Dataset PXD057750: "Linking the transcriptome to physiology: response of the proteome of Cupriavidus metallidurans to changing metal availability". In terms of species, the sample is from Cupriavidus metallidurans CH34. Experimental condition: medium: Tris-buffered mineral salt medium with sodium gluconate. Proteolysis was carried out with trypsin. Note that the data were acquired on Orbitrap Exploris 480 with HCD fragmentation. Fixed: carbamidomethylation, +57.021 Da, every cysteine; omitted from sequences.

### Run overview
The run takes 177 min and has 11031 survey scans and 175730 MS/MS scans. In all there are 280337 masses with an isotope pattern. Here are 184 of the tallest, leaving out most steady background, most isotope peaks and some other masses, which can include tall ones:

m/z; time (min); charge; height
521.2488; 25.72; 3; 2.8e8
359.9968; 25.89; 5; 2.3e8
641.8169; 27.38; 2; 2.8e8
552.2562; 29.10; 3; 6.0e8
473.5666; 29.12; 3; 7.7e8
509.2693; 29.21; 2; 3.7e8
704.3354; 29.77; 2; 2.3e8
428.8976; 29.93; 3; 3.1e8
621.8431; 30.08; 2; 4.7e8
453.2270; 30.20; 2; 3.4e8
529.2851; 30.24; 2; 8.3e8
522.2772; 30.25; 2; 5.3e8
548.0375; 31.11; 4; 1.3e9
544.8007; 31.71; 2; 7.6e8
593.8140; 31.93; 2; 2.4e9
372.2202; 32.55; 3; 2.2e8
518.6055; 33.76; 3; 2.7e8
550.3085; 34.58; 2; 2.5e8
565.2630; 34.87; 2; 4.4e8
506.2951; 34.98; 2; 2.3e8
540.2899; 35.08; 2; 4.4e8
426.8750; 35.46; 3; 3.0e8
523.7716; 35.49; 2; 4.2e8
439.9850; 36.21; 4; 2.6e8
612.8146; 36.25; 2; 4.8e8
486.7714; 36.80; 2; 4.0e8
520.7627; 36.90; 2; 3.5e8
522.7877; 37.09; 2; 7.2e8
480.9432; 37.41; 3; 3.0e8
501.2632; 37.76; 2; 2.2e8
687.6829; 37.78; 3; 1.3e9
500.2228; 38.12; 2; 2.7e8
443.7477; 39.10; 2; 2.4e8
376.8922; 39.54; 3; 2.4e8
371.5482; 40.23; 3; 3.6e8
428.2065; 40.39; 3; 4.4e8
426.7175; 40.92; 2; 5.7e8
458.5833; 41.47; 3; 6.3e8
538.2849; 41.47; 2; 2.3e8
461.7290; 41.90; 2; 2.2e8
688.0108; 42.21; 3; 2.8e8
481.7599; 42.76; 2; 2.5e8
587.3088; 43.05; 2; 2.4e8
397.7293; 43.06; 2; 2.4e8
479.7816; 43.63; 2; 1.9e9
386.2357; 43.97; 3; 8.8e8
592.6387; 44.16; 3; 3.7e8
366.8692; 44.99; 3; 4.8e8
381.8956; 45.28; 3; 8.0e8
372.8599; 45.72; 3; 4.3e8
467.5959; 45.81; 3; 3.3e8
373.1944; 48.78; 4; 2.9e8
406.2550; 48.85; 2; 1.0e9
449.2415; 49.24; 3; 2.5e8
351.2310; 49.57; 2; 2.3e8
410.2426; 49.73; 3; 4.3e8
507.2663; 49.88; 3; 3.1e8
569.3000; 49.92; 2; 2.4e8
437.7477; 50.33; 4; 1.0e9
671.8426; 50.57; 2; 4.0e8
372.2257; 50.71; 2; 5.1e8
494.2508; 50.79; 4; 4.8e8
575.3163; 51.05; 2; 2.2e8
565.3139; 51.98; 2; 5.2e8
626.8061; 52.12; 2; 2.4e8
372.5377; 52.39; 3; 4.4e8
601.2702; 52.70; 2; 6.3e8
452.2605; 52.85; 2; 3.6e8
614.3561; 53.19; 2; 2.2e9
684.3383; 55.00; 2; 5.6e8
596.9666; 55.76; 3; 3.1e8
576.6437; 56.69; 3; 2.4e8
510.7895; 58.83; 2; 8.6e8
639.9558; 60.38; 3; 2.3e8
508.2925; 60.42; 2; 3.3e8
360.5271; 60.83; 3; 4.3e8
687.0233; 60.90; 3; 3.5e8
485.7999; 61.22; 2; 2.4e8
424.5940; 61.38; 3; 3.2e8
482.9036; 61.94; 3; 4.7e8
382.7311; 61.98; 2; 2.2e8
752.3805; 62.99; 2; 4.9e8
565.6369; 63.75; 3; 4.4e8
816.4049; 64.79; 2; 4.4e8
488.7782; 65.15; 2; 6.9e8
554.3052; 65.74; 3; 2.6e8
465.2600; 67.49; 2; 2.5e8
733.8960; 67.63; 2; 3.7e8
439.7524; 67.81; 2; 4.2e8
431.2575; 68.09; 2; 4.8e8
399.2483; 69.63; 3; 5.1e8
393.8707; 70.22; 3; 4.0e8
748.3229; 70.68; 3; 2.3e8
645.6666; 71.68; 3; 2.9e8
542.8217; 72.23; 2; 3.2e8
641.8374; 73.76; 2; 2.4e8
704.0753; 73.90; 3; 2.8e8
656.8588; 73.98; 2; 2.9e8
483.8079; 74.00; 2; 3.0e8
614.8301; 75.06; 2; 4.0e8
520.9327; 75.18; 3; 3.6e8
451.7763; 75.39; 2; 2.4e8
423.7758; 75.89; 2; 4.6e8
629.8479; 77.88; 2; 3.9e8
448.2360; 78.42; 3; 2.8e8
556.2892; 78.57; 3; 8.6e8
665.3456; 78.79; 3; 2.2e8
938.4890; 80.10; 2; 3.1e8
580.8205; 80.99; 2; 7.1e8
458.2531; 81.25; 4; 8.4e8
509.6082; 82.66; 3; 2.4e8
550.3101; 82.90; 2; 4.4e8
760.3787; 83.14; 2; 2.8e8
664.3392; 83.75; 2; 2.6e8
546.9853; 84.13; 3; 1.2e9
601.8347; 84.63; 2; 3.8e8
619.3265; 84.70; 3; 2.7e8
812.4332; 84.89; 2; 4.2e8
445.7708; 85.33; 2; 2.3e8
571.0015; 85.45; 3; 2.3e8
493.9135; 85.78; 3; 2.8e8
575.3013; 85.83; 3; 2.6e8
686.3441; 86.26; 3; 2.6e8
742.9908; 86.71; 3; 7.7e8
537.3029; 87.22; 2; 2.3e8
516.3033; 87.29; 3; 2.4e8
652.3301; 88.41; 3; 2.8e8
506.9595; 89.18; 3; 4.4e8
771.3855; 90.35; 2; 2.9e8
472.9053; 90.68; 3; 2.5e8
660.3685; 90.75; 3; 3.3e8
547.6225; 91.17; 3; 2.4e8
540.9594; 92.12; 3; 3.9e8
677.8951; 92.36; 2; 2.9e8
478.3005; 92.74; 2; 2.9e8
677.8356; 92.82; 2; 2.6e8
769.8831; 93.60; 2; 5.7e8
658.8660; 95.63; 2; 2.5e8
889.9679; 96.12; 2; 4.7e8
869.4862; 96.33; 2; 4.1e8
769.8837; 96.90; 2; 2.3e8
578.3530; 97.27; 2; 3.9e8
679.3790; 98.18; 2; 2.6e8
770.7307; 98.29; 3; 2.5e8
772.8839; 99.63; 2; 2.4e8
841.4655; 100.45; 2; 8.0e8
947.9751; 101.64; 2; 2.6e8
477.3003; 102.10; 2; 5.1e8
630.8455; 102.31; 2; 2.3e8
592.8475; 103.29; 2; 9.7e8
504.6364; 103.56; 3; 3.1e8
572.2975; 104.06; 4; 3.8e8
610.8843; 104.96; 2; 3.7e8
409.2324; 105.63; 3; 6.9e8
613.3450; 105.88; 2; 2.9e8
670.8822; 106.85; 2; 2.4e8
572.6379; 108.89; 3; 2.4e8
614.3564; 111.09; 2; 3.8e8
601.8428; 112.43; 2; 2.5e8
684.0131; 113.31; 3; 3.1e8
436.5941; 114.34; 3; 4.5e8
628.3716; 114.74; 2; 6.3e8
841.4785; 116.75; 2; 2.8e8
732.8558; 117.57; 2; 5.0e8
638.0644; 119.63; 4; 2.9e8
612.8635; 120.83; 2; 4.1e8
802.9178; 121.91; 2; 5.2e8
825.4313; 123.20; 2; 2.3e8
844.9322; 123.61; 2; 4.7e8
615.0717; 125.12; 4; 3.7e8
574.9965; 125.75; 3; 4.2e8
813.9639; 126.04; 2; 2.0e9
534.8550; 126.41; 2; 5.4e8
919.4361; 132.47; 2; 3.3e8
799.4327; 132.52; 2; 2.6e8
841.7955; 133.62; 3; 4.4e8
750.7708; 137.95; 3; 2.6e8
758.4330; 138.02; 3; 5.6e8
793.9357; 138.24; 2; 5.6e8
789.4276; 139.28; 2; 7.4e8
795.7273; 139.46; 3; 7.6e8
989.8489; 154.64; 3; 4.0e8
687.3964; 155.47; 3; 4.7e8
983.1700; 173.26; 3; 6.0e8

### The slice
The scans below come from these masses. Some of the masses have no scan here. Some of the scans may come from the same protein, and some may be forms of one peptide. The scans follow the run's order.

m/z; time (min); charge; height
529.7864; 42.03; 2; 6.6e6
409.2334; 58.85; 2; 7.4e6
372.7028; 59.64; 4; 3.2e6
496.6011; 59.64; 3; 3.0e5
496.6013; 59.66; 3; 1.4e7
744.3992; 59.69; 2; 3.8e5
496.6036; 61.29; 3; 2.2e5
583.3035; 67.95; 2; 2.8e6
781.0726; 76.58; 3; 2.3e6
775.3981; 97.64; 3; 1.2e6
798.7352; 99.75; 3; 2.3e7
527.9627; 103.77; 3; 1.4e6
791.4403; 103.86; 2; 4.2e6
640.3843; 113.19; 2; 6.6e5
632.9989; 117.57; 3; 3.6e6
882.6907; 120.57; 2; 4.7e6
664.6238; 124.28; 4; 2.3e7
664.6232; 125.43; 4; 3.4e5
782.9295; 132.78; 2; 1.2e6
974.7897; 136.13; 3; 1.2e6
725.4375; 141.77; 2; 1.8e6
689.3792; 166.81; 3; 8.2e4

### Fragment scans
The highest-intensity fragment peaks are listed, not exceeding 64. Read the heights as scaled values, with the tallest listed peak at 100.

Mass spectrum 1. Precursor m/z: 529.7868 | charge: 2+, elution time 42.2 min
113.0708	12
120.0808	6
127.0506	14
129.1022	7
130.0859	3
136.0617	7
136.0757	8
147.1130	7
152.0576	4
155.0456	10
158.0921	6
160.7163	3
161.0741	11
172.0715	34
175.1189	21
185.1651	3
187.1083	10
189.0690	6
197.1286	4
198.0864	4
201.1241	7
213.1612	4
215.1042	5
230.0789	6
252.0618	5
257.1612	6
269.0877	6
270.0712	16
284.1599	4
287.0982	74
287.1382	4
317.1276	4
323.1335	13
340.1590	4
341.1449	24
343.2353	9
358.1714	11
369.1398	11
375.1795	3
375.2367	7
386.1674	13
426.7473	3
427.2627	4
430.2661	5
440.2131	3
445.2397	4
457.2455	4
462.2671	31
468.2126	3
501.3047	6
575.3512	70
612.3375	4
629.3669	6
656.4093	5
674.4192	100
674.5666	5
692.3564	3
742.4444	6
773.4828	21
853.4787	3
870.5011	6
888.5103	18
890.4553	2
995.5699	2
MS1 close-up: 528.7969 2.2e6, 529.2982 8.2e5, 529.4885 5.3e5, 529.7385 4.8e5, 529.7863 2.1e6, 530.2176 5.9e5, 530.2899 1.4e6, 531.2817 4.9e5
Interpreted peaks: 147.1130: y1 +K; 343.2353: y3 +PV; 430.2661: y4 +S; 501.3047: y5 +A; 629.3669: y6 +Q; 742.4444: y7 +L; 870.5011: y8 +Q; 189.0690: b2 +GM; 317.1276: b3 +Q; 129.1022: y1-H2O; 130.0859: y1-NH3; 612.3375: y6-NH3; 853.4787: y8-NH3; 426.7473: y8-H2O²⁺; 161.0741: a2
Likeliest peptide: GMQLQASPVK
Confidence in the match: 90%

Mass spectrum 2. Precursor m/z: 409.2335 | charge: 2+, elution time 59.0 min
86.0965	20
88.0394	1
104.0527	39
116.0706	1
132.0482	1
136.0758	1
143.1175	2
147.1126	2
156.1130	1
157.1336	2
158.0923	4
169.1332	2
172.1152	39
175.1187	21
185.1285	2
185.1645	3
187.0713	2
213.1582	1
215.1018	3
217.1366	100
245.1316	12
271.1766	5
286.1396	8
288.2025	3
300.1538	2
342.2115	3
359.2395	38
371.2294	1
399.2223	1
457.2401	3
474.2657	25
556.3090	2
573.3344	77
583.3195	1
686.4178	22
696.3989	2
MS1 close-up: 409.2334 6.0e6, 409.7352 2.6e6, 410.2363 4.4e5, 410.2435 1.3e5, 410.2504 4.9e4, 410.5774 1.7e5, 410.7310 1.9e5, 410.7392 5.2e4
Interpreted peaks: 175.1187: y1 +R; 288.2025: y2 +L; 359.2395: y3 +A; 474.2657: y4 +D; 573.3344: y5 +V; 686.4178: y6 +I; 245.1316: b2 +MI; 158.0923: y1-NH3; 271.1766: y2-NH3; 342.2115: y3-NH3; 457.2401: y4-NH3; 556.3090: y5-NH3; 217.1366: a2; 157.1336: int. AL-CO; 185.1285: int. AL; 185.1645: int. IV-CO; 187.0713: int. DA; 213.1582: int. IV; 215.1018: int. VD; 286.1396: int. VDA; 300.1538: int. DAL; 399.2223: int. IVDA; 86.0965: imm L/I; 88.0394: imm D; 104.0527: imm M
Likeliest peptide: MIVDALR
Confidence in the match: 99%

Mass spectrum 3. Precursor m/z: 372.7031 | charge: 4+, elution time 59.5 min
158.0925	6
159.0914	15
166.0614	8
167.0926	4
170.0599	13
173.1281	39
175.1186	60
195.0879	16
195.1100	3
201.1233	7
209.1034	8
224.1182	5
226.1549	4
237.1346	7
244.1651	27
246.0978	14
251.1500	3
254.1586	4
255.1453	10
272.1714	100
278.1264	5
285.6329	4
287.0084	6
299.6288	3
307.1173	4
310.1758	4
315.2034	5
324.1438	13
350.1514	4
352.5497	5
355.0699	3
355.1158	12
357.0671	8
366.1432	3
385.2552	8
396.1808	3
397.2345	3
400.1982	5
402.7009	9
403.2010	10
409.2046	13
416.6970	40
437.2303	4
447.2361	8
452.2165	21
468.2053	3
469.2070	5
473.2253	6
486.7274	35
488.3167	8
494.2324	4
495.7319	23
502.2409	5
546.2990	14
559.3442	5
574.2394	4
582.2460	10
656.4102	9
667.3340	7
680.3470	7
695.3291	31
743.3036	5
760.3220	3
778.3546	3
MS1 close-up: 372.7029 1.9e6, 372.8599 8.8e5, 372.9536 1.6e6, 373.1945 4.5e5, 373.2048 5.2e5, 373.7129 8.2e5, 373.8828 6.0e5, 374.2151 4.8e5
Interpreted peaks: 175.1186: y1 +R; 272.1714: y2 +P; 385.2552: y3 +L; 656.4102: y6 +ASL; 397.2345: y7²⁺ +H; 195.0879: b2 +HG; 355.1158: b3 +C; 468.2053: b4 +L; 582.2460: b5 +N; 695.3291: b6 +I; 416.6970: b7²⁺ +H; 452.2165: b8²⁺ +A; 495.7319: b9²⁺ +S; 158.0925: y1-NH3; 254.1586: y2-H2O; 255.1453: y2-NH3; 486.7274: b9-H2O²⁺; 167.0926: a2; 667.3340: a6; 173.1281: int. SL-CO; 201.1233: int. SL; 209.1034: int. HA; 251.1500: int. IH
Likeliest peptide: HGCLNIHASLLPR
Confidence in the match: 99%

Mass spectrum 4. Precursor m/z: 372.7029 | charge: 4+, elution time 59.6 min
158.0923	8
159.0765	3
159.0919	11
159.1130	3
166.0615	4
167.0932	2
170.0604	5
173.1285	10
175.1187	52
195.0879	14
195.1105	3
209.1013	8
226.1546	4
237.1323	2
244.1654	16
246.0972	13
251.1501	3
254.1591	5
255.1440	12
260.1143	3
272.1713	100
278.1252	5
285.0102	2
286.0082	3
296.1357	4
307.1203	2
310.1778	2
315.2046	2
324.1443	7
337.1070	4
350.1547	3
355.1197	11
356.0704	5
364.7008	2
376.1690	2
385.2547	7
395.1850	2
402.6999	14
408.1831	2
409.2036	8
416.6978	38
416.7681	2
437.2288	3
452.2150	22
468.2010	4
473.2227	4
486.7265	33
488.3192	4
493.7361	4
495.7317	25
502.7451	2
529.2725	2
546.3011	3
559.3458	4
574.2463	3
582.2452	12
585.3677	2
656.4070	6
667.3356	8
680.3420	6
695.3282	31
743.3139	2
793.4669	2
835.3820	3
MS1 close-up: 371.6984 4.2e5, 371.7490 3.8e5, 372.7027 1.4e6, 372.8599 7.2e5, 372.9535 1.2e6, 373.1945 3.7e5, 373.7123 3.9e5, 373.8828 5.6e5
The same precursor as scan 3 and at about the same time. Shared peaks include that scan's b6, b7²⁺, b8²⁺, b9²⁺, y1, y2, y3 and y6.
Interpreted peaks: 175.1187: y1 +R; 272.1713: y2 +P; 385.2547: y3 +L; 585.3677: y5 +SL; 656.4070: y6 +A; 793.4669: y7 +H; 195.0879: b2 +HG; 355.1197: b3 +C; 468.2010: b4 +L; 582.2452: b5 +N; 695.3282: b6 +I; 416.6978: b7²⁺ +H; 452.2150: b8²⁺ +A; 495.7317: b9²⁺ +S; 158.0923: y1-NH3; 254.1591: y2-H2O; 255.1440: y2-NH3; 337.1070: b3-H2O; 408.1831: b7-NH3²⁺; 486.7265: b9-H2O²⁺; 167.0932: a2; 667.3356: a6; 159.0765: int. AS; 209.1013: int. HA; 251.1501: int. IH; 278.1252: int. HAS-H2O; 296.1357: int. HAS
Likeliest peptide: HGCLNIHASLLPR
Confidence in the match: 99%

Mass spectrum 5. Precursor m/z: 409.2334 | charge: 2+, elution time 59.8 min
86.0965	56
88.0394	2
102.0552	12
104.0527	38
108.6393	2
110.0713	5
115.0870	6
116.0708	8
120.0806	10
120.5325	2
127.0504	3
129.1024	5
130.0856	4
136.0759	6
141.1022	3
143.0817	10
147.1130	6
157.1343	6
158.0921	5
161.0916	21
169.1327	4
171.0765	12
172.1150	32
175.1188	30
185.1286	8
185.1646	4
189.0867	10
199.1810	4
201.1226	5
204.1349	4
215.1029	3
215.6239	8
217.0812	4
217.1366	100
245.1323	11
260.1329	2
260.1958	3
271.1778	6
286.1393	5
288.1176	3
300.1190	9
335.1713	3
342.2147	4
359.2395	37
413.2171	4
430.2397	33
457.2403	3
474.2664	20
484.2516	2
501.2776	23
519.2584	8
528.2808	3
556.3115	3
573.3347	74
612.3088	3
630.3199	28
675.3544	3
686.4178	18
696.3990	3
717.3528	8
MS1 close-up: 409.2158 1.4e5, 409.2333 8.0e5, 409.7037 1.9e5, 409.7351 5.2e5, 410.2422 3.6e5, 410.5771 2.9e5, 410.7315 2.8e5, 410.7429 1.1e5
The same precursor as scan 2. Recurring here: that scan's b2, y1, y3, y4, y5 and y6.
Interpreted peaks: 175.1188: y1 +R; 359.2395: y3 +AL; 474.2664: y4 +D; 573.3347: y5 +V; 686.4178: y6 +I; 245.1323: b2 +MI; 158.0921: y1-NH3; 271.1778: y2-NH3; 342.2147: y3-NH3; 457.2403: y4-NH3; 556.3115: y5-NH3; 217.1366: a2; 157.1343: int. AL-CO; 185.1286: int. AL; 215.1029: int. VD; 286.1393: int. VDA; 86.0965: imm L/I; 88.0394: imm D; 104.0527: imm M
Likeliest peptide: MIVDALR
Confidence in the match: 95%

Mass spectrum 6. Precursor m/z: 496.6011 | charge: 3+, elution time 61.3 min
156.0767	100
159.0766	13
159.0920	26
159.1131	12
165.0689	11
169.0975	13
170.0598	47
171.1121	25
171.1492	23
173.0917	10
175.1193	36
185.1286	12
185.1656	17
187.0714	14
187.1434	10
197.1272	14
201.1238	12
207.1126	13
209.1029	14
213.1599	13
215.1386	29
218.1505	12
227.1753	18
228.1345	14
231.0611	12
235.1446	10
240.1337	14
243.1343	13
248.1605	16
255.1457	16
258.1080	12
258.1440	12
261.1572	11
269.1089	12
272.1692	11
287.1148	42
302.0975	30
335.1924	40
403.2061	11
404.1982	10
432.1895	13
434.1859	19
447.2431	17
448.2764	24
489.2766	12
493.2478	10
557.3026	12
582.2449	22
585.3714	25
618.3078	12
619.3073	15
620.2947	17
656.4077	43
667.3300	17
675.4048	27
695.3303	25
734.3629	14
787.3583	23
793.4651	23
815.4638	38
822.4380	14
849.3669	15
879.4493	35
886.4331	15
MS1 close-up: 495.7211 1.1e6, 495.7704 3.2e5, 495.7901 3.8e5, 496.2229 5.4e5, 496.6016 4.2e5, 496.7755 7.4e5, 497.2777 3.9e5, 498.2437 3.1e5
The same neutral mass as scan 4, in a different charge state, but 2 min later. Recurring here: scan 4's b5, b6, y1, y2, y5, y6 and y7.
Interpreted peaks: 175.1193: y1 +R; 272.1692: y2 +P; 585.3714: y5 +SLL; 656.4077: y6 +A; 793.4651: y7 +H; 582.2449: b5; 695.3303: b6 +I; 255.1457: y2-NH3; 667.3300: a6
Likeliest peptide: HGCLNIHASLLPR
Confidence in the match: 99%
Another precursor seems to contribute: LGM[Oxidation]NIISTK/2 at m/z 496.78, with 171.1121: b2; 248.1605: y2; 335.1924: y3; 432.1895: b4; 448.2764: y4; 675.4048: y6; 822.4380: y7

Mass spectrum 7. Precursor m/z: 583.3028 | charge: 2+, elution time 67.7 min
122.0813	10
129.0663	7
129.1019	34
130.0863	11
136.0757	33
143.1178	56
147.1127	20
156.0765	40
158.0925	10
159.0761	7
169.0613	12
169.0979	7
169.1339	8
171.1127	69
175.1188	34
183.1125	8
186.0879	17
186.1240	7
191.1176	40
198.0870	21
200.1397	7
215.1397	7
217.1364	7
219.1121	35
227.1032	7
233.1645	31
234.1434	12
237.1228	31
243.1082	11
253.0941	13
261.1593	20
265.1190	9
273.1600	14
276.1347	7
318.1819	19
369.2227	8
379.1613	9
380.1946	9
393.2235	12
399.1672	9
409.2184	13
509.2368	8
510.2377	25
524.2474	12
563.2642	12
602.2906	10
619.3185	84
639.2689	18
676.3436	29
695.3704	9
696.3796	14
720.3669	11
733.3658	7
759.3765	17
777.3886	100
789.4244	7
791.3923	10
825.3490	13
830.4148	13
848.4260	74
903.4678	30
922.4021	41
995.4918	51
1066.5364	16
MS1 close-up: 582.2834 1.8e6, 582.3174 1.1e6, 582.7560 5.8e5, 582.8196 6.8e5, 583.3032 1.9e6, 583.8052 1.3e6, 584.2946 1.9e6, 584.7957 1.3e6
Interpreted peaks: 175.1188: y1 +R; 393.2235: y3 +FA; 619.3185: y5 +PE; 720.3669: y6 +T; 777.3886: y7 +G; 848.4260: y8 +A; 995.4918: y9 +F; 1066.5364: y10 +A; 171.1127: b2 +VA; 318.1819: b3 +F; 158.0925: y1-NH3; 602.2906: y5-NH3; 759.3765: y7-H2O; 380.1946: y7-H2O²⁺; 830.4148: y8-H2O; 143.1178: a2; 129.0663: int. AG; 159.0761: int. GT; 191.1176: int. AF-CO; 219.1121: int. AF; 227.1032: int. PE; 276.1347: int. FAG
Likeliest peptide: VAFAGTPEFAR
Confidence in the match: 99%
Another precursor seems to contribute: TYNILMAEGR/2 at m/z 584.29, with 265.1190: b2; 379.1613: b3; 563.2642: y5; 676.3436: y6; 789.4244: y7; 903.4678: y8

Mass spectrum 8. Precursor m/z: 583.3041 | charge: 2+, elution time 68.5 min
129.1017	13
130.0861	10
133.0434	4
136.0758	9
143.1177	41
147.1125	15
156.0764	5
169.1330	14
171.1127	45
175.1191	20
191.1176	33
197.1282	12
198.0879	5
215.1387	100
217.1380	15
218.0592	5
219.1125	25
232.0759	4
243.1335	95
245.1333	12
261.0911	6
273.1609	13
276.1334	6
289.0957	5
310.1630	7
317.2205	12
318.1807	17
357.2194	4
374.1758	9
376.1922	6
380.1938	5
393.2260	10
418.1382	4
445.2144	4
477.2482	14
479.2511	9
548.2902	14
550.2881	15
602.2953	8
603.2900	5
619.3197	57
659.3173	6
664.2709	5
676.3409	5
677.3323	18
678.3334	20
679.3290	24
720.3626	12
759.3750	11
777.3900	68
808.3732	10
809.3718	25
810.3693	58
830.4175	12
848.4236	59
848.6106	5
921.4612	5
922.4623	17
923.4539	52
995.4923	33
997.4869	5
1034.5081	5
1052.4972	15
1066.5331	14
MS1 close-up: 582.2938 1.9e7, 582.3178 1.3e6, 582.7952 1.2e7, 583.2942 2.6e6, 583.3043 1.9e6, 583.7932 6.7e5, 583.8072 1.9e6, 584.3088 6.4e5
The same precursor as scan 7. The peaks in common include that scan's y1, y3, y5, y6, y7, y8, y9 and y10.
Interpreted peaks: 175.1191: y1 +R; 393.2260: y3 +FA; 619.3197: y5 +PE; 310.1630: y5²⁺; 720.3626: y6 +T; 777.3900: y7 +G; 848.4236: y8 +A; 995.4923: y9 +F; 1066.5331: y10 +A; 171.1127: b2 +VA; 318.1807: b3 +F; 602.2953: y5-NH3; 759.3750: y7-H2O; 380.1938: y7-H2O²⁺; 830.4175: y8-H2O; 143.1177: a2; 276.1334: int. FAG
Likeliest peptide: VAFAGTPEFAR
Confidence in the match: 99%
Another precursor seems to contribute: LEIMEACGIK/2 at m/z 582.29, with 147.1125: y1; 243.1335: b2; 317.2205: y3; 477.2482: y4; 677.3323: y6; 808.3732: y7

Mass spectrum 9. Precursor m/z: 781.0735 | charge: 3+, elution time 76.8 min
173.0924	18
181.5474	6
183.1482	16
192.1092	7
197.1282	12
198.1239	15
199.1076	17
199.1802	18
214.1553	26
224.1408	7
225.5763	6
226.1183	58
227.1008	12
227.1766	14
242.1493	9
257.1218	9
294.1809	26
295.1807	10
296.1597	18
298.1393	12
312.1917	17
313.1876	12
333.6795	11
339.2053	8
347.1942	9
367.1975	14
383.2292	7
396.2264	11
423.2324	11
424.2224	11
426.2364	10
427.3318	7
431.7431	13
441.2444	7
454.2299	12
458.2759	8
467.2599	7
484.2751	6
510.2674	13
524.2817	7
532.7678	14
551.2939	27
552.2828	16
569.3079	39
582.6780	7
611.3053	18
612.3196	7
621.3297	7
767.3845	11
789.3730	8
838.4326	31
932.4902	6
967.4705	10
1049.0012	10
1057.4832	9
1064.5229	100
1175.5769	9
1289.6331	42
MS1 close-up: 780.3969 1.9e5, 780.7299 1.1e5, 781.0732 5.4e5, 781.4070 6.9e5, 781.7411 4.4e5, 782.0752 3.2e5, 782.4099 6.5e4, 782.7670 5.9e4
Interpreted peaks: 347.1942: y3 +AEK; 611.3053: y5 +TY; 767.3845: y7 +GV; 838.4326: y8 +A; 967.4705: y9 +E; 1064.5229: y10 +P; 532.7678: y10²⁺; 1289.6331: y12 +PQ; 242.1493: b2 +QL; 313.1876: b3 +A; 441.2444: b5 +AG; 569.3079: b6 +Q; 1175.5769: y11-NH3; 224.1408: b2-H2O; 295.1807: b3-H2O; 296.1597: b3-NH3; 367.1975: b4-NH3; 423.2324: b5-H2O; 424.2224: b5-NH3; 551.2939: b6-H2O; 552.2828: b6-NH3; 214.1553: a2; 173.0924: int. TA; 198.1239: int. QP-CO; 199.1076: int. TP; 226.1183: int. QP; 227.1008: int. PE; 257.1218: int. AGQ; 294.1809: int. PLT-H2O; 298.1393: int. PEA; 312.1917: int. PLT; 339.2053: int. QPL; 383.2292: int. PLTA; 396.2264: int. GQPL; 454.2299: int. PEAGV; 484.2751: int. PLTAT
Likeliest peptide: QLAAGQPLTATPQPEAGVTYAEK
Confidence in the match: 99%

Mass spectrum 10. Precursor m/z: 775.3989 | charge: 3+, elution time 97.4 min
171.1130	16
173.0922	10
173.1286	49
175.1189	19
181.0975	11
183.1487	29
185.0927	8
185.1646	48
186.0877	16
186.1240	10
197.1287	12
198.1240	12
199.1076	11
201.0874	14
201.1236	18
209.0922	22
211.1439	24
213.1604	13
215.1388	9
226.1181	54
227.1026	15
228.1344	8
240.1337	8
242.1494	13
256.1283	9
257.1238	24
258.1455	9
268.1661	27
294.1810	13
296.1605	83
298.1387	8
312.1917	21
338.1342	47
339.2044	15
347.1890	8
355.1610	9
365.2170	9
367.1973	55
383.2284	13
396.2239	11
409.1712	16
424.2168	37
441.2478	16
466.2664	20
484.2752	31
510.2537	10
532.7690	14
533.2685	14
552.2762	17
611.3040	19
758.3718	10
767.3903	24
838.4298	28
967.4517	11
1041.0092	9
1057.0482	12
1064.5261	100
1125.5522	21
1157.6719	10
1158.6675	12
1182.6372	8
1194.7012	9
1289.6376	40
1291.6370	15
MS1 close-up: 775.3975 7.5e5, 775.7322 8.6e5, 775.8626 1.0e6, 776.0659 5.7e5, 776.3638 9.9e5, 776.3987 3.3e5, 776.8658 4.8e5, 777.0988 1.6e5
Relative to scan 9, this peptide measures about 17.02 Da lighter. Shared peaks include scan 9's y3, y5, y7, y8, y10, y10²⁺ and y12. Moved by the same mass: that scan's b3 to 296.1605, b5 to 424.2168, b6 to 552.2762.
Interpreted peaks: 347.1890: y3 +AEK; 510.2537: y4 +Y; 611.3040: y5 +T; 767.3903: y7 +GV; 838.4298: y8 +A; 1064.5261: y10 +PE; 532.7690: y10²⁺; 1289.6376: y12 +PQ; 296.1605: b3 +[Gln->pyro-Glu]-QLA; 367.1973: b4 +A; 424.2168: b5 +G; 552.2762: b6 +Q; 258.1455: y2-H2O; 197.1287: a2; 268.1661: a3; 339.2044: a4; 396.2239: a5; 228.1344: int. AGV; 257.1238: int. AGQ; 294.1810: int. PLT-H2O; 298.1387: int. PEA; 312.1917: int. PLT; 355.1610: int. QPE; 383.2284: int. PLTA; 484.2752: int. PLTAT; 533.2685: y10²⁺ iso1
Likeliest peptide: [Gln->pyro-Glu]-QLAAGQPLTATPQPEAGVTYAEK
Confidence in the match: 99%

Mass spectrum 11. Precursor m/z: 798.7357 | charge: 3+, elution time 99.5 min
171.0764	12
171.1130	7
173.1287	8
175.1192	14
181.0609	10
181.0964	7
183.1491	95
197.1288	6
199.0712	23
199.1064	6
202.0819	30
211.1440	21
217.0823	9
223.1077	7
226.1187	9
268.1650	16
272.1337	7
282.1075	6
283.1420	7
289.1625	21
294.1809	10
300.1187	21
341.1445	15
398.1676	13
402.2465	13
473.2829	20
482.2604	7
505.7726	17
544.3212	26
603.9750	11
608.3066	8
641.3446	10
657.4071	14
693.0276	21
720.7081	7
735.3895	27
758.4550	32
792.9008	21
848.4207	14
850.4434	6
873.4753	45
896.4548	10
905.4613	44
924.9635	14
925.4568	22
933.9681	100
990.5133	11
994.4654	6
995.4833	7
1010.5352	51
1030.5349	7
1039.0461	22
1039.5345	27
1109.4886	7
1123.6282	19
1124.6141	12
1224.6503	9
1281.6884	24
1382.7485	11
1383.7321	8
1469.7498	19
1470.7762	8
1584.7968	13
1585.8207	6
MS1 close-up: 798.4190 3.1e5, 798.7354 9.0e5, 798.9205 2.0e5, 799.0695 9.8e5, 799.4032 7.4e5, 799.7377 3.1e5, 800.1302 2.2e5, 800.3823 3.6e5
Interpreted peaks: 175.1192: y1 +R; 289.1625: y3 +GG; 402.2465: y4 +L; 473.2829: y5 +A; 544.3212: y6 +A; 657.4071: y7 +L; 758.4550: y8 +T; 873.4753: y9 +D; 1010.5352: y10 +H; 505.7726: y10²⁺; 1123.6282: y11 +L; 1224.6503: y12 +T; 1281.6884: y13 +G; 641.3446: y13²⁺; 1382.7485: y14 +T; 1469.7498: y15 +S; 735.3895: y15²⁺; 1584.7968: y16 +D; 792.9008: y16²⁺; 905.4613: y18²⁺ +PQ; 933.9681: y19²⁺ +G; 990.5133: y20²⁺ +I; 1039.0461: y21²⁺ +P; 693.0276: y21³⁺; 217.0823: b2 +ES; 272.1337: y3-NH3; 848.4207: y17-NH3²⁺; 896.4548: y18-H2O²⁺; 924.9635: y19-H2O²⁺; 925.4568: y19-NH3²⁺; 1030.5349: y21-NH3²⁺; 199.0712: b2-H2O; 300.1187: b3-H2O; 994.4654: b10-H2O; 171.1130: int. IG; 181.0964: int. TP-H2O; 183.1491: int. PI-CO; 199.1064: int. TP; 211.1440: int. PI; 226.1187: int. PQ; 268.1650: int. PIG; 283.1420: int. GPQ; 341.1445: int. PQD; 398.1676: int. GPQD; 608.3066: int. PIGPQD
Likeliest peptide: ESTPIGPQDSTGTLHDTLAALGGR
Confidence in the match: 99%

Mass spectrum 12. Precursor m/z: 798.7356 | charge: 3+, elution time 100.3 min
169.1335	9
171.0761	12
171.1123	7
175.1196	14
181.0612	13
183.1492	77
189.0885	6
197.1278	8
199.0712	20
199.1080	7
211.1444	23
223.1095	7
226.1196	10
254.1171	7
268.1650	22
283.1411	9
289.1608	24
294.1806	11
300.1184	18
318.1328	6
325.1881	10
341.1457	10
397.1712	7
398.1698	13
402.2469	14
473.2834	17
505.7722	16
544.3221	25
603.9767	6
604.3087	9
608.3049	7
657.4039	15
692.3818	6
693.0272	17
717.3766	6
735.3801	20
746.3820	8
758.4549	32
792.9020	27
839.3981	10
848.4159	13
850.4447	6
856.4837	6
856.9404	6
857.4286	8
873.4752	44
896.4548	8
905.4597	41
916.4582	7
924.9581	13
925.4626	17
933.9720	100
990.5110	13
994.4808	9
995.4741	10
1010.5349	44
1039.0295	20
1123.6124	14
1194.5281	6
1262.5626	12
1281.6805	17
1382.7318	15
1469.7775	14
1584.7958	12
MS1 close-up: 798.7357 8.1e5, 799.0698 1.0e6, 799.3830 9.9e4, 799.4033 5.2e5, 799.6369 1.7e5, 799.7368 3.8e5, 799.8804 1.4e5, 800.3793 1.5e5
Same precursor as scan 11. Shared peaks include that scan's y15²⁺, y16, y16²⁺, y18²⁺, y19²⁺, y20²⁺, y21²⁺ and y21³⁺.
Interpreted peaks: 175.1196: y1 +R; 289.1608: y3 +GG; 402.2469: y4 +L; 473.2834: y5 +A; 544.3221: y6 +A; 657.4039: y7 +L; 758.4549: y8 +T; 873.4752: y9 +D; 1010.5349: y10 +H; 505.7722: y10²⁺; 1123.6124: y11 +L; 1281.6805: y13 +GT; 1382.7318: y14 +T; 1469.7775: y15 +S; 735.3801: y15²⁺; 1584.7958: y16 +D; 792.9020: y16²⁺; 856.9404: y17²⁺ +Q; 905.4597: y18²⁺ +P; 933.9720: y19²⁺ +G; 990.5110: y20²⁺ +I; 1039.0295: y21²⁺ +P; 693.0272: y21³⁺; 318.1328: b3 +EST; 848.4159: y17-NH3²⁺; 896.4548: y18-H2O²⁺; 924.9581: y19-H2O²⁺; 925.4626: y19-NH3²⁺; 199.0712: b2-H2O; 300.1184: b3-H2O; 397.1712: b4-H2O; 189.0885: a2; 171.1123: int. IG; 183.1492: int. PI-CO; 199.1080: int. TP; 211.1444: int. PI; 226.1196: int. PQ; 268.1650: int. PIG; 283.1411: int. GPQ; 341.1457: int. PQD; 398.1698: int. GPQD; 608.3049: int. PIGPQD
Likeliest peptide: ESTPIGPQDSTGTLHDTLAALGGR
Confidence in the match: 99%

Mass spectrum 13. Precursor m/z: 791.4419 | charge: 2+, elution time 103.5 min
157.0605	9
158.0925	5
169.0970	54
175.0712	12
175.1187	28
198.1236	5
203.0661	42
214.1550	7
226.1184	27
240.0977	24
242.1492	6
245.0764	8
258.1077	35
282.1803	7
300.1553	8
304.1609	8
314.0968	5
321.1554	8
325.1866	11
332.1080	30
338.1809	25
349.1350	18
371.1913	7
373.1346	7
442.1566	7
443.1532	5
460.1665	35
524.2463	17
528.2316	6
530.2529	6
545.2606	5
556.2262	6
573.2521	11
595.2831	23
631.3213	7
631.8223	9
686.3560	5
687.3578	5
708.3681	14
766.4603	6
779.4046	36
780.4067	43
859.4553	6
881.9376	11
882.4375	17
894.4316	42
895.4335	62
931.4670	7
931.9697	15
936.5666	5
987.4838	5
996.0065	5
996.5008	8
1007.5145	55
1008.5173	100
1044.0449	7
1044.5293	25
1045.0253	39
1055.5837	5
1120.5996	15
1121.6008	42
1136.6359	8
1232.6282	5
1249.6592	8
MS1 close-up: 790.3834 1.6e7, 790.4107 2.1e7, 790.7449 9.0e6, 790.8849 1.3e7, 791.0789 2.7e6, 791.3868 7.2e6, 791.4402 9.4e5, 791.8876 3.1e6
Interpreted peaks: 175.1187: y1 +R; 766.4603: y7; 936.5666: y9 +GL; 1136.6359: y11 +EA; 158.0925: y1-NH3
Likeliest peptide: QFAVEAGLGPVLQPR
Confidence in the match: 60%

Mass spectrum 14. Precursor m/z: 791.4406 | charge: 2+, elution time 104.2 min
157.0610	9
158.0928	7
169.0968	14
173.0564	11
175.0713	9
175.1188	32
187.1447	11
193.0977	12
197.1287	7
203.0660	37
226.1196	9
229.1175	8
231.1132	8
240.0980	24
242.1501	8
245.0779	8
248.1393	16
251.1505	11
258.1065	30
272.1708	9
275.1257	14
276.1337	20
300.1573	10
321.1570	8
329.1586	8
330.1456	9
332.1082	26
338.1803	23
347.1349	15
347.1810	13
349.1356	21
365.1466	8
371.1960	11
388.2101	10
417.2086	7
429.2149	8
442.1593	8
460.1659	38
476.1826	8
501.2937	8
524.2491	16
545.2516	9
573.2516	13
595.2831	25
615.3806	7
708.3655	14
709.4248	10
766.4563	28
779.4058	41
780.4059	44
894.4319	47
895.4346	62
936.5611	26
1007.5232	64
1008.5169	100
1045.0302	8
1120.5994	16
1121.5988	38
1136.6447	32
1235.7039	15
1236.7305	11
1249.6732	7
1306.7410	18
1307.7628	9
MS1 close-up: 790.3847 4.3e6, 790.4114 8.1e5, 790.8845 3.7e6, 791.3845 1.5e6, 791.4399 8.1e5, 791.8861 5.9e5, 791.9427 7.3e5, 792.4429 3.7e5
Interpreted peaks: 175.1188: y1 +R; 272.1708: y2 +P; 766.4563: y7; 936.5611: y9 +GL; 1136.6447: y11 +EA; 1235.7039: y12 +V; 1306.7410: y13 +A; 276.1337: b2 +QF; 158.0928: y1-NH3; 329.1586: b3-H2O; 330.1456: b3-NH3; 429.2149: b4-NH3; 248.1393: a2
Likeliest peptide: QFAVEAGLGPVLQPR
Confidence in the match: 99%

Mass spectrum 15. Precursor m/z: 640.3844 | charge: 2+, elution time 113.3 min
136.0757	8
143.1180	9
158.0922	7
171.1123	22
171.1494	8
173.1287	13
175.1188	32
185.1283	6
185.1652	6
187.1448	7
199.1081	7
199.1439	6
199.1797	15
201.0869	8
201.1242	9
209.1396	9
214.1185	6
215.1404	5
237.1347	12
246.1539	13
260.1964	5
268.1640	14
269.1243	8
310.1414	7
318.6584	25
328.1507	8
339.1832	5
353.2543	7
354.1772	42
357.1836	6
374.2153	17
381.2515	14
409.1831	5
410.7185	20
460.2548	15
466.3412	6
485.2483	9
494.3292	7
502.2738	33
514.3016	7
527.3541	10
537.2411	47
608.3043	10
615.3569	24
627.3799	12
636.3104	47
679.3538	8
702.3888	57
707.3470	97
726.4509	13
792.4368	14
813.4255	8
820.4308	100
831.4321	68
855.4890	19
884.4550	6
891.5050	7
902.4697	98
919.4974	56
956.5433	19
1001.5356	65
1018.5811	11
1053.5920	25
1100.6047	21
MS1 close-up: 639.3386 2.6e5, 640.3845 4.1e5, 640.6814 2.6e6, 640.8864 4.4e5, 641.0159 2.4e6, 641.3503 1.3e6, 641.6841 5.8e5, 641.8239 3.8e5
Interpreted peaks: 175.1188: y1 +R; 514.3016: y4 +ELP; 627.3799: y5 +L; 726.4509: y6 +V; 855.4890: y7 +E; 956.5433: y8 +T; 1053.5920: y9 +P; 158.0922: y1-NH3; 199.1797: a2
Likeliest peptide: ILPTEVLELPR
Confidence in the match: 90%

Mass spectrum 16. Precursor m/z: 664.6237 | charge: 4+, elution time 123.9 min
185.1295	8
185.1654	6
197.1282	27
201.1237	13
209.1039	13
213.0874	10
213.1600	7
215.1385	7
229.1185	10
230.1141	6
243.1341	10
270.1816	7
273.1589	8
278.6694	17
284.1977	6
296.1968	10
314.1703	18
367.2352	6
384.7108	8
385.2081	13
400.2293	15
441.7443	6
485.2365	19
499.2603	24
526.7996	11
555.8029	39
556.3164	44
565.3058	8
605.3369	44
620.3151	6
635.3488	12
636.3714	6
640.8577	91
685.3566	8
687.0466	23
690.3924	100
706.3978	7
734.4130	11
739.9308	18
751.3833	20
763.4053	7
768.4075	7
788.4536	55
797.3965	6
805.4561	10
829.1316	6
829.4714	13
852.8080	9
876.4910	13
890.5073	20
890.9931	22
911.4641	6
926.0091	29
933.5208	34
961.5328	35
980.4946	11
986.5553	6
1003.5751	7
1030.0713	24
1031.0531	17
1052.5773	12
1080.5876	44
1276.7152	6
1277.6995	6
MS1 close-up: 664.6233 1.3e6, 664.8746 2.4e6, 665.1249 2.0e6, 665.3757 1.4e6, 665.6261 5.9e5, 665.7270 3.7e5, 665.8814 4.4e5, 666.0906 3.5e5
Interpreted peaks: 400.2293: y4; 278.6694: y5²⁺ +R; 768.4075: y7 +PD; 384.7108: y7²⁺; 499.2603: y9²⁺ +TQ; 555.8029: y10²⁺ +L; 605.3369: y11²⁺ +V; 640.8577: y12²⁺ +A; 690.3924: y13²⁺ +V; 739.9308: y14²⁺ +V; 788.4536: y15²⁺ +P; 890.5073: y17²⁺ +GF; 926.0091: y18²⁺ +A; 961.5328: y19²⁺ +A; 1030.0713: y20²⁺ +H; 687.0466: y20³⁺; 829.1316: y24³⁺; 852.8080: y25³⁺ +A; 284.1977: b3 +VAL; 734.4130: b7; 805.4561: b8 +A; 876.4910: b9 +A; 933.5208: b10 +G; 1080.5876: b11 +F; 1276.7152: b13 +PV; 751.3833: y7-NH3; 980.4946: y9-NH3; 185.1295: int. AL; 185.1654: int. VL-CO; 197.1282: int. PV; 209.1039: int. HA; 213.0874: int. PD; 213.1600: int. VL; 215.1385: int. LT; 230.1141: int. TQ; 243.1341: int. LE; 270.1816: int. VVA; 296.1968: int. PVV; 314.1703: int. ALE; 367.2352: int. PVVA; 385.2081: int. ALEA; 829.4714: y24³⁺ iso1
Likeliest peptide: VALEAIHAAGFPVVAVLTQPDRPAGR
Confidence in the match: 99%

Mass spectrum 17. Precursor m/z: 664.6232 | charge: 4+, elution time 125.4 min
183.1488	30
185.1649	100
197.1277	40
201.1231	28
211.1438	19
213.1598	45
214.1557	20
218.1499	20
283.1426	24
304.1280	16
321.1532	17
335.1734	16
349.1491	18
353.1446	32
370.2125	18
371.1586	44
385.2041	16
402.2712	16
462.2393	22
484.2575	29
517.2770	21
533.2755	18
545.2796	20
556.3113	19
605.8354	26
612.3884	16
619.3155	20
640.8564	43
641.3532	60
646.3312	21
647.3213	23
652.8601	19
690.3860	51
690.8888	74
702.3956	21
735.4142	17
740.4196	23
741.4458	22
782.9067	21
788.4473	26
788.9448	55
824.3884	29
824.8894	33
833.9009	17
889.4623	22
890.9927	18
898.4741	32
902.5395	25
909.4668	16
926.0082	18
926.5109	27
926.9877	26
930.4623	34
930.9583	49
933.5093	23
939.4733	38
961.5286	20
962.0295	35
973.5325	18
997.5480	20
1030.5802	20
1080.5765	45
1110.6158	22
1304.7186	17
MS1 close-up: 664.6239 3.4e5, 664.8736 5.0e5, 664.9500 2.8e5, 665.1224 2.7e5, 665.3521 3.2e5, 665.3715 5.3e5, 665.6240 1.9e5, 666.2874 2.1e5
The same precursor as scan 16, but 2 min later. Recurring here: that scan's b10, b11, y12²⁺, y13²⁺, y15²⁺, y18²⁺ and y19²⁺.
Interpreted peaks: 640.8564: y12²⁺; 690.3860: y13²⁺ +V; 788.4473: y15²⁺ +PV; 926.0082: y18²⁺ +AGF; 961.5286: y19²⁺ +A; 641.3532: y19³⁺; 933.5093: b10; 1080.5765: b11 +F; 690.8888: y13²⁺ iso1; 926.5109: y18²⁺ iso1; 962.0295: y19²⁺ iso1
Likeliest peptide: VALEAIHAAGFPVVAVLTQPDRPAGR
Confidence in the match: 90%

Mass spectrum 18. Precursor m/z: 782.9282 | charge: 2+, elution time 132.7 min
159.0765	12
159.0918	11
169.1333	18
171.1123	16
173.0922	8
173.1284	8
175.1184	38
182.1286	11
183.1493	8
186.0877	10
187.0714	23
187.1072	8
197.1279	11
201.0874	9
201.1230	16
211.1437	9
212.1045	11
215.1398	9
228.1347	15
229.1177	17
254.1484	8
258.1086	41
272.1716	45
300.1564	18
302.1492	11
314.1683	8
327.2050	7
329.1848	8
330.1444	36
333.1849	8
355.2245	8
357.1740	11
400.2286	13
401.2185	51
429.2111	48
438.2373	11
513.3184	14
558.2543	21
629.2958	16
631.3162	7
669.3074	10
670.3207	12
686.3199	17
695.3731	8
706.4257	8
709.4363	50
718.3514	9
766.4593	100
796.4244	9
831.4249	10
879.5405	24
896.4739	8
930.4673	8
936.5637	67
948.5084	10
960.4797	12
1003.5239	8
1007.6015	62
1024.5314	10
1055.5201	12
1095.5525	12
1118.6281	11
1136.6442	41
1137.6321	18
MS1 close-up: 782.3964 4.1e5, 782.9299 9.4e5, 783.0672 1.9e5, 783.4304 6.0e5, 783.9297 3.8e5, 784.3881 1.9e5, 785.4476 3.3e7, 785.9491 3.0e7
Relative to scan 14, the neutral mass is about 17.02 Da lighter. The peaks in common include that scan's y1, y2, y7, y9 and y11.
Interpreted peaks: 175.1184: y1 +R; 272.1716: y2 +P; 400.2286: y3 +Q; 513.3184: y4 +L; 709.4363: y6 +PV; 766.4593: y7 +G; 879.5405: y8 +L; 936.5637: y9 +G; 1007.6015: y10 +A; 1136.6442: y11 +E; 330.1444: b3 +[Gln->pyro-Glu]-QFA; 429.2111: b4 +V; 558.2543: b5 +E; 629.2958: b6 +A; 686.3199: b7 +G; 1118.6281: y11-H2O; 302.1492: a3; 401.2185: a4; 169.1333: int. PV-CO; 171.1123: int. AV; 173.0922: int. EA-CO; 197.1279: int. PV; 201.0874: int. EA; 201.1230: int. VE-CO; 228.1347: int. GLG; 229.1177: int. VE; 254.1484: int. GPV; 258.1086: int. EAG; 300.1564: int. AVE
Likeliest peptide: [Gln->pyro-Glu]-QFAVEAGLGPVLQPR
Confidence in the match: 99%

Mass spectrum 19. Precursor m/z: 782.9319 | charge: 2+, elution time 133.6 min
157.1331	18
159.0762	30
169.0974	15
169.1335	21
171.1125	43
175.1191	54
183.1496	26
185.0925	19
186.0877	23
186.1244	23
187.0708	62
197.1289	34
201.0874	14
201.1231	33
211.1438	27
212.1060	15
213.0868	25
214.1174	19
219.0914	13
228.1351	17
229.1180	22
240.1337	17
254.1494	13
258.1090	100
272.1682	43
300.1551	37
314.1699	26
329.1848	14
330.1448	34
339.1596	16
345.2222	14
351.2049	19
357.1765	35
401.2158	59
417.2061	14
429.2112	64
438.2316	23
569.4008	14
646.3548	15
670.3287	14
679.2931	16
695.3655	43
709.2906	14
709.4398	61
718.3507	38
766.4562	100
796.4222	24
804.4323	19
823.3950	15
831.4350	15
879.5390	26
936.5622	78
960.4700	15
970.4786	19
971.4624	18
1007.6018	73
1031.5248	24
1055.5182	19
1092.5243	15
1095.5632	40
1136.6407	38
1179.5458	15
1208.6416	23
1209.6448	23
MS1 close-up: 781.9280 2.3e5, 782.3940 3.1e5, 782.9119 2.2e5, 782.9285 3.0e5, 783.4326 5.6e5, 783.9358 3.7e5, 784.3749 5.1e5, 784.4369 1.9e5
Same precursor as scan 18. The peaks in common include that scan's y1, y2, y6, y7, y8, y9, y10 and y11.
Interpreted peaks: 175.1191: y1 +R; 272.1682: y2 +P; 709.4398: y6; 766.4562: y7 +G; 879.5390: y8 +L; 936.5622: y9 +G; 1007.6018: y10 +A; 1136.6407: y11 +E; 330.1448: b3 +[Gln->pyro-Glu]-QFA; 429.2112: b4 +V; 401.2158: a4; 228.1351: int. GLG; 254.1494: int. GPV; 258.1090: int. EAG; 300.1551: int. AVE; 357.1765: int. VEAG
Likeliest peptide: [Gln->pyro-Glu]-QFAVEAGLGPVLQPR
Confidence in the match: 90%

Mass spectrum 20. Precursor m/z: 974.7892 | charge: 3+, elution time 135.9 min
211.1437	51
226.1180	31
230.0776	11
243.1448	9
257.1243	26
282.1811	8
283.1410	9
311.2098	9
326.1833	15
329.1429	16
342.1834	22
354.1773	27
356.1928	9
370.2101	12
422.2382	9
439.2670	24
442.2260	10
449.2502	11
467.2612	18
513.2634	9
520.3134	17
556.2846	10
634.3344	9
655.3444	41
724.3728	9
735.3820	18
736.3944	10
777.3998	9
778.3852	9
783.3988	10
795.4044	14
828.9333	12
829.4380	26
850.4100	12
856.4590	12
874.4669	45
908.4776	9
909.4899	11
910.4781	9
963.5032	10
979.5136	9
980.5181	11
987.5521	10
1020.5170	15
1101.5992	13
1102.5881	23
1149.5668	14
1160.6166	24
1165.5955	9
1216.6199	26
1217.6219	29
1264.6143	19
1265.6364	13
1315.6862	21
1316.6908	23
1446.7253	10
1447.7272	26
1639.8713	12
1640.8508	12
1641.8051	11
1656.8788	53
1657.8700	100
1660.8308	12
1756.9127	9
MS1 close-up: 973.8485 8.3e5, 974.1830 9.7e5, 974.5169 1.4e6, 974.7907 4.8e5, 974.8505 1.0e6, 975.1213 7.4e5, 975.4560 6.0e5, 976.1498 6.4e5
Interpreted peaks: 634.3344: y6; 735.3820: y7 +T; 850.4100: y8 +D; 963.5032: y9 +L; 1020.5170: y10 +G; 1149.5668: y11 +E; 442.2260: b5
Likeliest peptide: AIEAGDPETGITLMQMDEGLDTGAMLSR
Confidence in the match: 90%

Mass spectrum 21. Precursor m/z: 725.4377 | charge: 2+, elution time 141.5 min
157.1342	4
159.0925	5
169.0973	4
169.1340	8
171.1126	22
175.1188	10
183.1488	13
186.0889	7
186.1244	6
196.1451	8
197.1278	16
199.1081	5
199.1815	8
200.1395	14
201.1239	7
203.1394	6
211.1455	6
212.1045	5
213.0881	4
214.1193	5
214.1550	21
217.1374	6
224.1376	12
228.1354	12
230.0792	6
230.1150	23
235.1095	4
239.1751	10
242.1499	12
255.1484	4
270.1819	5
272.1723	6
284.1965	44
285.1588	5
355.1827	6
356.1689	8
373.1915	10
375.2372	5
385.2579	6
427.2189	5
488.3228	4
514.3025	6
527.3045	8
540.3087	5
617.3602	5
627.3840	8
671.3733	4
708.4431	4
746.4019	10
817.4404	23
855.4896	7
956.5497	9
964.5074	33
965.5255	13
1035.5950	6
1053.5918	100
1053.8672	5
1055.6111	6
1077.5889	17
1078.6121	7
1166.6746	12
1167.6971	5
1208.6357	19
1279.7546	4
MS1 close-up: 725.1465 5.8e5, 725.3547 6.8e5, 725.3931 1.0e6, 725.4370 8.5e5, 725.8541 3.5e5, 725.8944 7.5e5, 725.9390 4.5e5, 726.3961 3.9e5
Compared with scan 15, this peptide measures about 170.11 Da heavier. The peaks in common include that scan's y1, y4, y5, y7, y8 and y9.
Interpreted peaks: 175.1188: y1 +R; 272.1723: y2 +P; 385.2579: y3 +L; 514.3025: y4 +E; 627.3840: y5 +L; 855.4896: y7 +EV; 956.5497: y8 +T; 1053.5918: y9 +P; 527.3045: y9²⁺; 1166.6746: y10 +L; 1279.7546: y11 +I; 171.1126: b2 +GL; 284.1965: b3 +I; 255.1484: y2-NH3; 708.4431: y6-H2O; 1035.5950: y9-H2O; 427.2189: int. PTEV
Likeliest peptide: GLILPTEVLELPR
Confidence in the match: 99%

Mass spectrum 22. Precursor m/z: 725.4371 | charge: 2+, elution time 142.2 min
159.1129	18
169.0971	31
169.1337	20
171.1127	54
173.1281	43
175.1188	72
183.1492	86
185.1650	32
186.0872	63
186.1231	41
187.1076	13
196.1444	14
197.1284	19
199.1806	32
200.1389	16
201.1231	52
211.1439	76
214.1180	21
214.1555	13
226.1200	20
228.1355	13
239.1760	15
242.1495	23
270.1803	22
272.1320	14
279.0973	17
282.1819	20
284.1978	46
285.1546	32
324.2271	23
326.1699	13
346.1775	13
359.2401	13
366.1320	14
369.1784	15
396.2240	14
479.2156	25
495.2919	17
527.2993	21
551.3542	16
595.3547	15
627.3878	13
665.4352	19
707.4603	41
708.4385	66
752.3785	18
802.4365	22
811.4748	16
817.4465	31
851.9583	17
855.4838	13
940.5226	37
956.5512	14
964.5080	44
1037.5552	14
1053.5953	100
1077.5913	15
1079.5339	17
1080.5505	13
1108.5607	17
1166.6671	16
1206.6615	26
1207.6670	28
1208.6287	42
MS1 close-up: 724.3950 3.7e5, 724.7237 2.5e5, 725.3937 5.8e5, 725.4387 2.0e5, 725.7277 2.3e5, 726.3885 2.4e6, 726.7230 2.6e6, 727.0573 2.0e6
The same precursor as scan 21. Shared peaks include scan 21's b3, y1, y5, y7, y8, y9, y9²⁺ and y10.
Interpreted peaks: 175.1188: y1 +R; 627.3878: y5; 855.4838: y7 +EV; 956.5512: y8 +T; 1053.5953: y9 +P; 527.2993: y9²⁺; 1166.6671: y10 +L; 171.1127: b2 +GL; 284.1978: b3 +I; 708.4385: y6-H2O; 324.2271: int. ILP
Likeliest peptide: GLILPTEVLELPR
Confidence in the match: 99%

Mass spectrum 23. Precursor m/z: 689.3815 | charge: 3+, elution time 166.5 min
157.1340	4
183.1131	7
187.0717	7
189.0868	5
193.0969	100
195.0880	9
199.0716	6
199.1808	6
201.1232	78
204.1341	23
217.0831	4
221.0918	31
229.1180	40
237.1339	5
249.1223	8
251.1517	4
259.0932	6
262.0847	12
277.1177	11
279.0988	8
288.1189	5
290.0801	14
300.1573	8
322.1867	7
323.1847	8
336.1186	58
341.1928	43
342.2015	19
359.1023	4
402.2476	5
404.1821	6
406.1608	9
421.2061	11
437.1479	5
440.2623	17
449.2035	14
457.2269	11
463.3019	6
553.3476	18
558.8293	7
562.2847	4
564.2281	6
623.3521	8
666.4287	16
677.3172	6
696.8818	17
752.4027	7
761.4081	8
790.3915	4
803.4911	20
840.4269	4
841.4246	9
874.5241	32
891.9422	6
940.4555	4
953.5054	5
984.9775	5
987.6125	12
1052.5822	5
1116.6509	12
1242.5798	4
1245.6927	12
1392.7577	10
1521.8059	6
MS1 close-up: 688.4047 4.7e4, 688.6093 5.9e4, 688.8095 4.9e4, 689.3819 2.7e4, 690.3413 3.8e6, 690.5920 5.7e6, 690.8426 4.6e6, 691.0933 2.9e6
Interpreted peaks: none made
Likeliest peptide: unidentified
Several fragments fit a peptide of similar m/z: GYDILDIADTCEFEEIAHLLVHGK/4 at m/z 690.34, with 204.1341: y2; 221.0918: b2; 336.1186: b3; 341.1928: y3; 440.2623: y4; 449.2035: b4; 553.3476: y5; 562.2847: b5; 666.4287: y6; 677.3172: b6; 803.4911: y7; 874.5241: y8; 987.6125: y9; 1116.6509: y10; 1245.6927: y11; 1392.7577: y12; 1521.8059: y13

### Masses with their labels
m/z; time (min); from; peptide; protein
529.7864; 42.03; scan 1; GMQLQASPVK; fmt
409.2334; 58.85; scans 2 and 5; MIVDALR; fmt
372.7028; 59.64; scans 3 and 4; HGCLNIHASLLPR; fmt
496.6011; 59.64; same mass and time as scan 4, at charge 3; HGCLNIHASLLPR; fmt
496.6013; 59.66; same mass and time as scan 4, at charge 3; HGCLNIHASLLPR; fmt
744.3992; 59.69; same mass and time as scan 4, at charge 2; HGCLNIHASLLPR; fmt
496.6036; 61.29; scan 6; HGCLNIHASLLPR; fmt
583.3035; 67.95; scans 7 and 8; VAFAGTPEFAR; fmt
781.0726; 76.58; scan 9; QLAAGQPLTATPQPEAGVTYAEK; fmt
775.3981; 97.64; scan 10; [Gln->pyro-Glu]-QLAAGQPLTATPQPEAGVTYAEK; fmt
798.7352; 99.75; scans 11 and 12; ESTPIGPQDSTGTLHDTLAALGGR; fmt
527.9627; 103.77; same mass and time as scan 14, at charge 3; QFAVEAGLGPVLQPR; fmt
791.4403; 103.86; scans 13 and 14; QFAVEAGLGPVLQPR; fmt
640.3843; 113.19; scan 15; ILPTEVLELPR; fmt
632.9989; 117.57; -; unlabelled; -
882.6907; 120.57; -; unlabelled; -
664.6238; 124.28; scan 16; VALEAIHAAGFPVVAVLTQPDRPAGR; fmt
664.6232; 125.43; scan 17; VALEAIHAAGFPVVAVLTQPDRPAGR; fmt
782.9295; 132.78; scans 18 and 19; [Gln->pyro-Glu]-QFAVEAGLGPVLQPR; fmt
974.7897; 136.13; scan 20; AIEAGDPETGITLMQMDEGLDTGAMLSR; fmt
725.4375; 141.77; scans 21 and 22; GLILPTEVLELPR; fmt
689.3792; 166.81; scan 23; unlabelled; -

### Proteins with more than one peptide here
- Scans 1, 2, 3, 4, 5, 6, 7, 8, 9, 10, 11, 12, 14, 15, 16, 17, 18, 19, 20, 21 and 22: 11 peptides of Methionyl-tRNA formyltransferase (fmt, Q1LHE0). These scans cover residues 21-82, 115-140 and 150-231 of its 344 residues. Scan 13 may belong here too.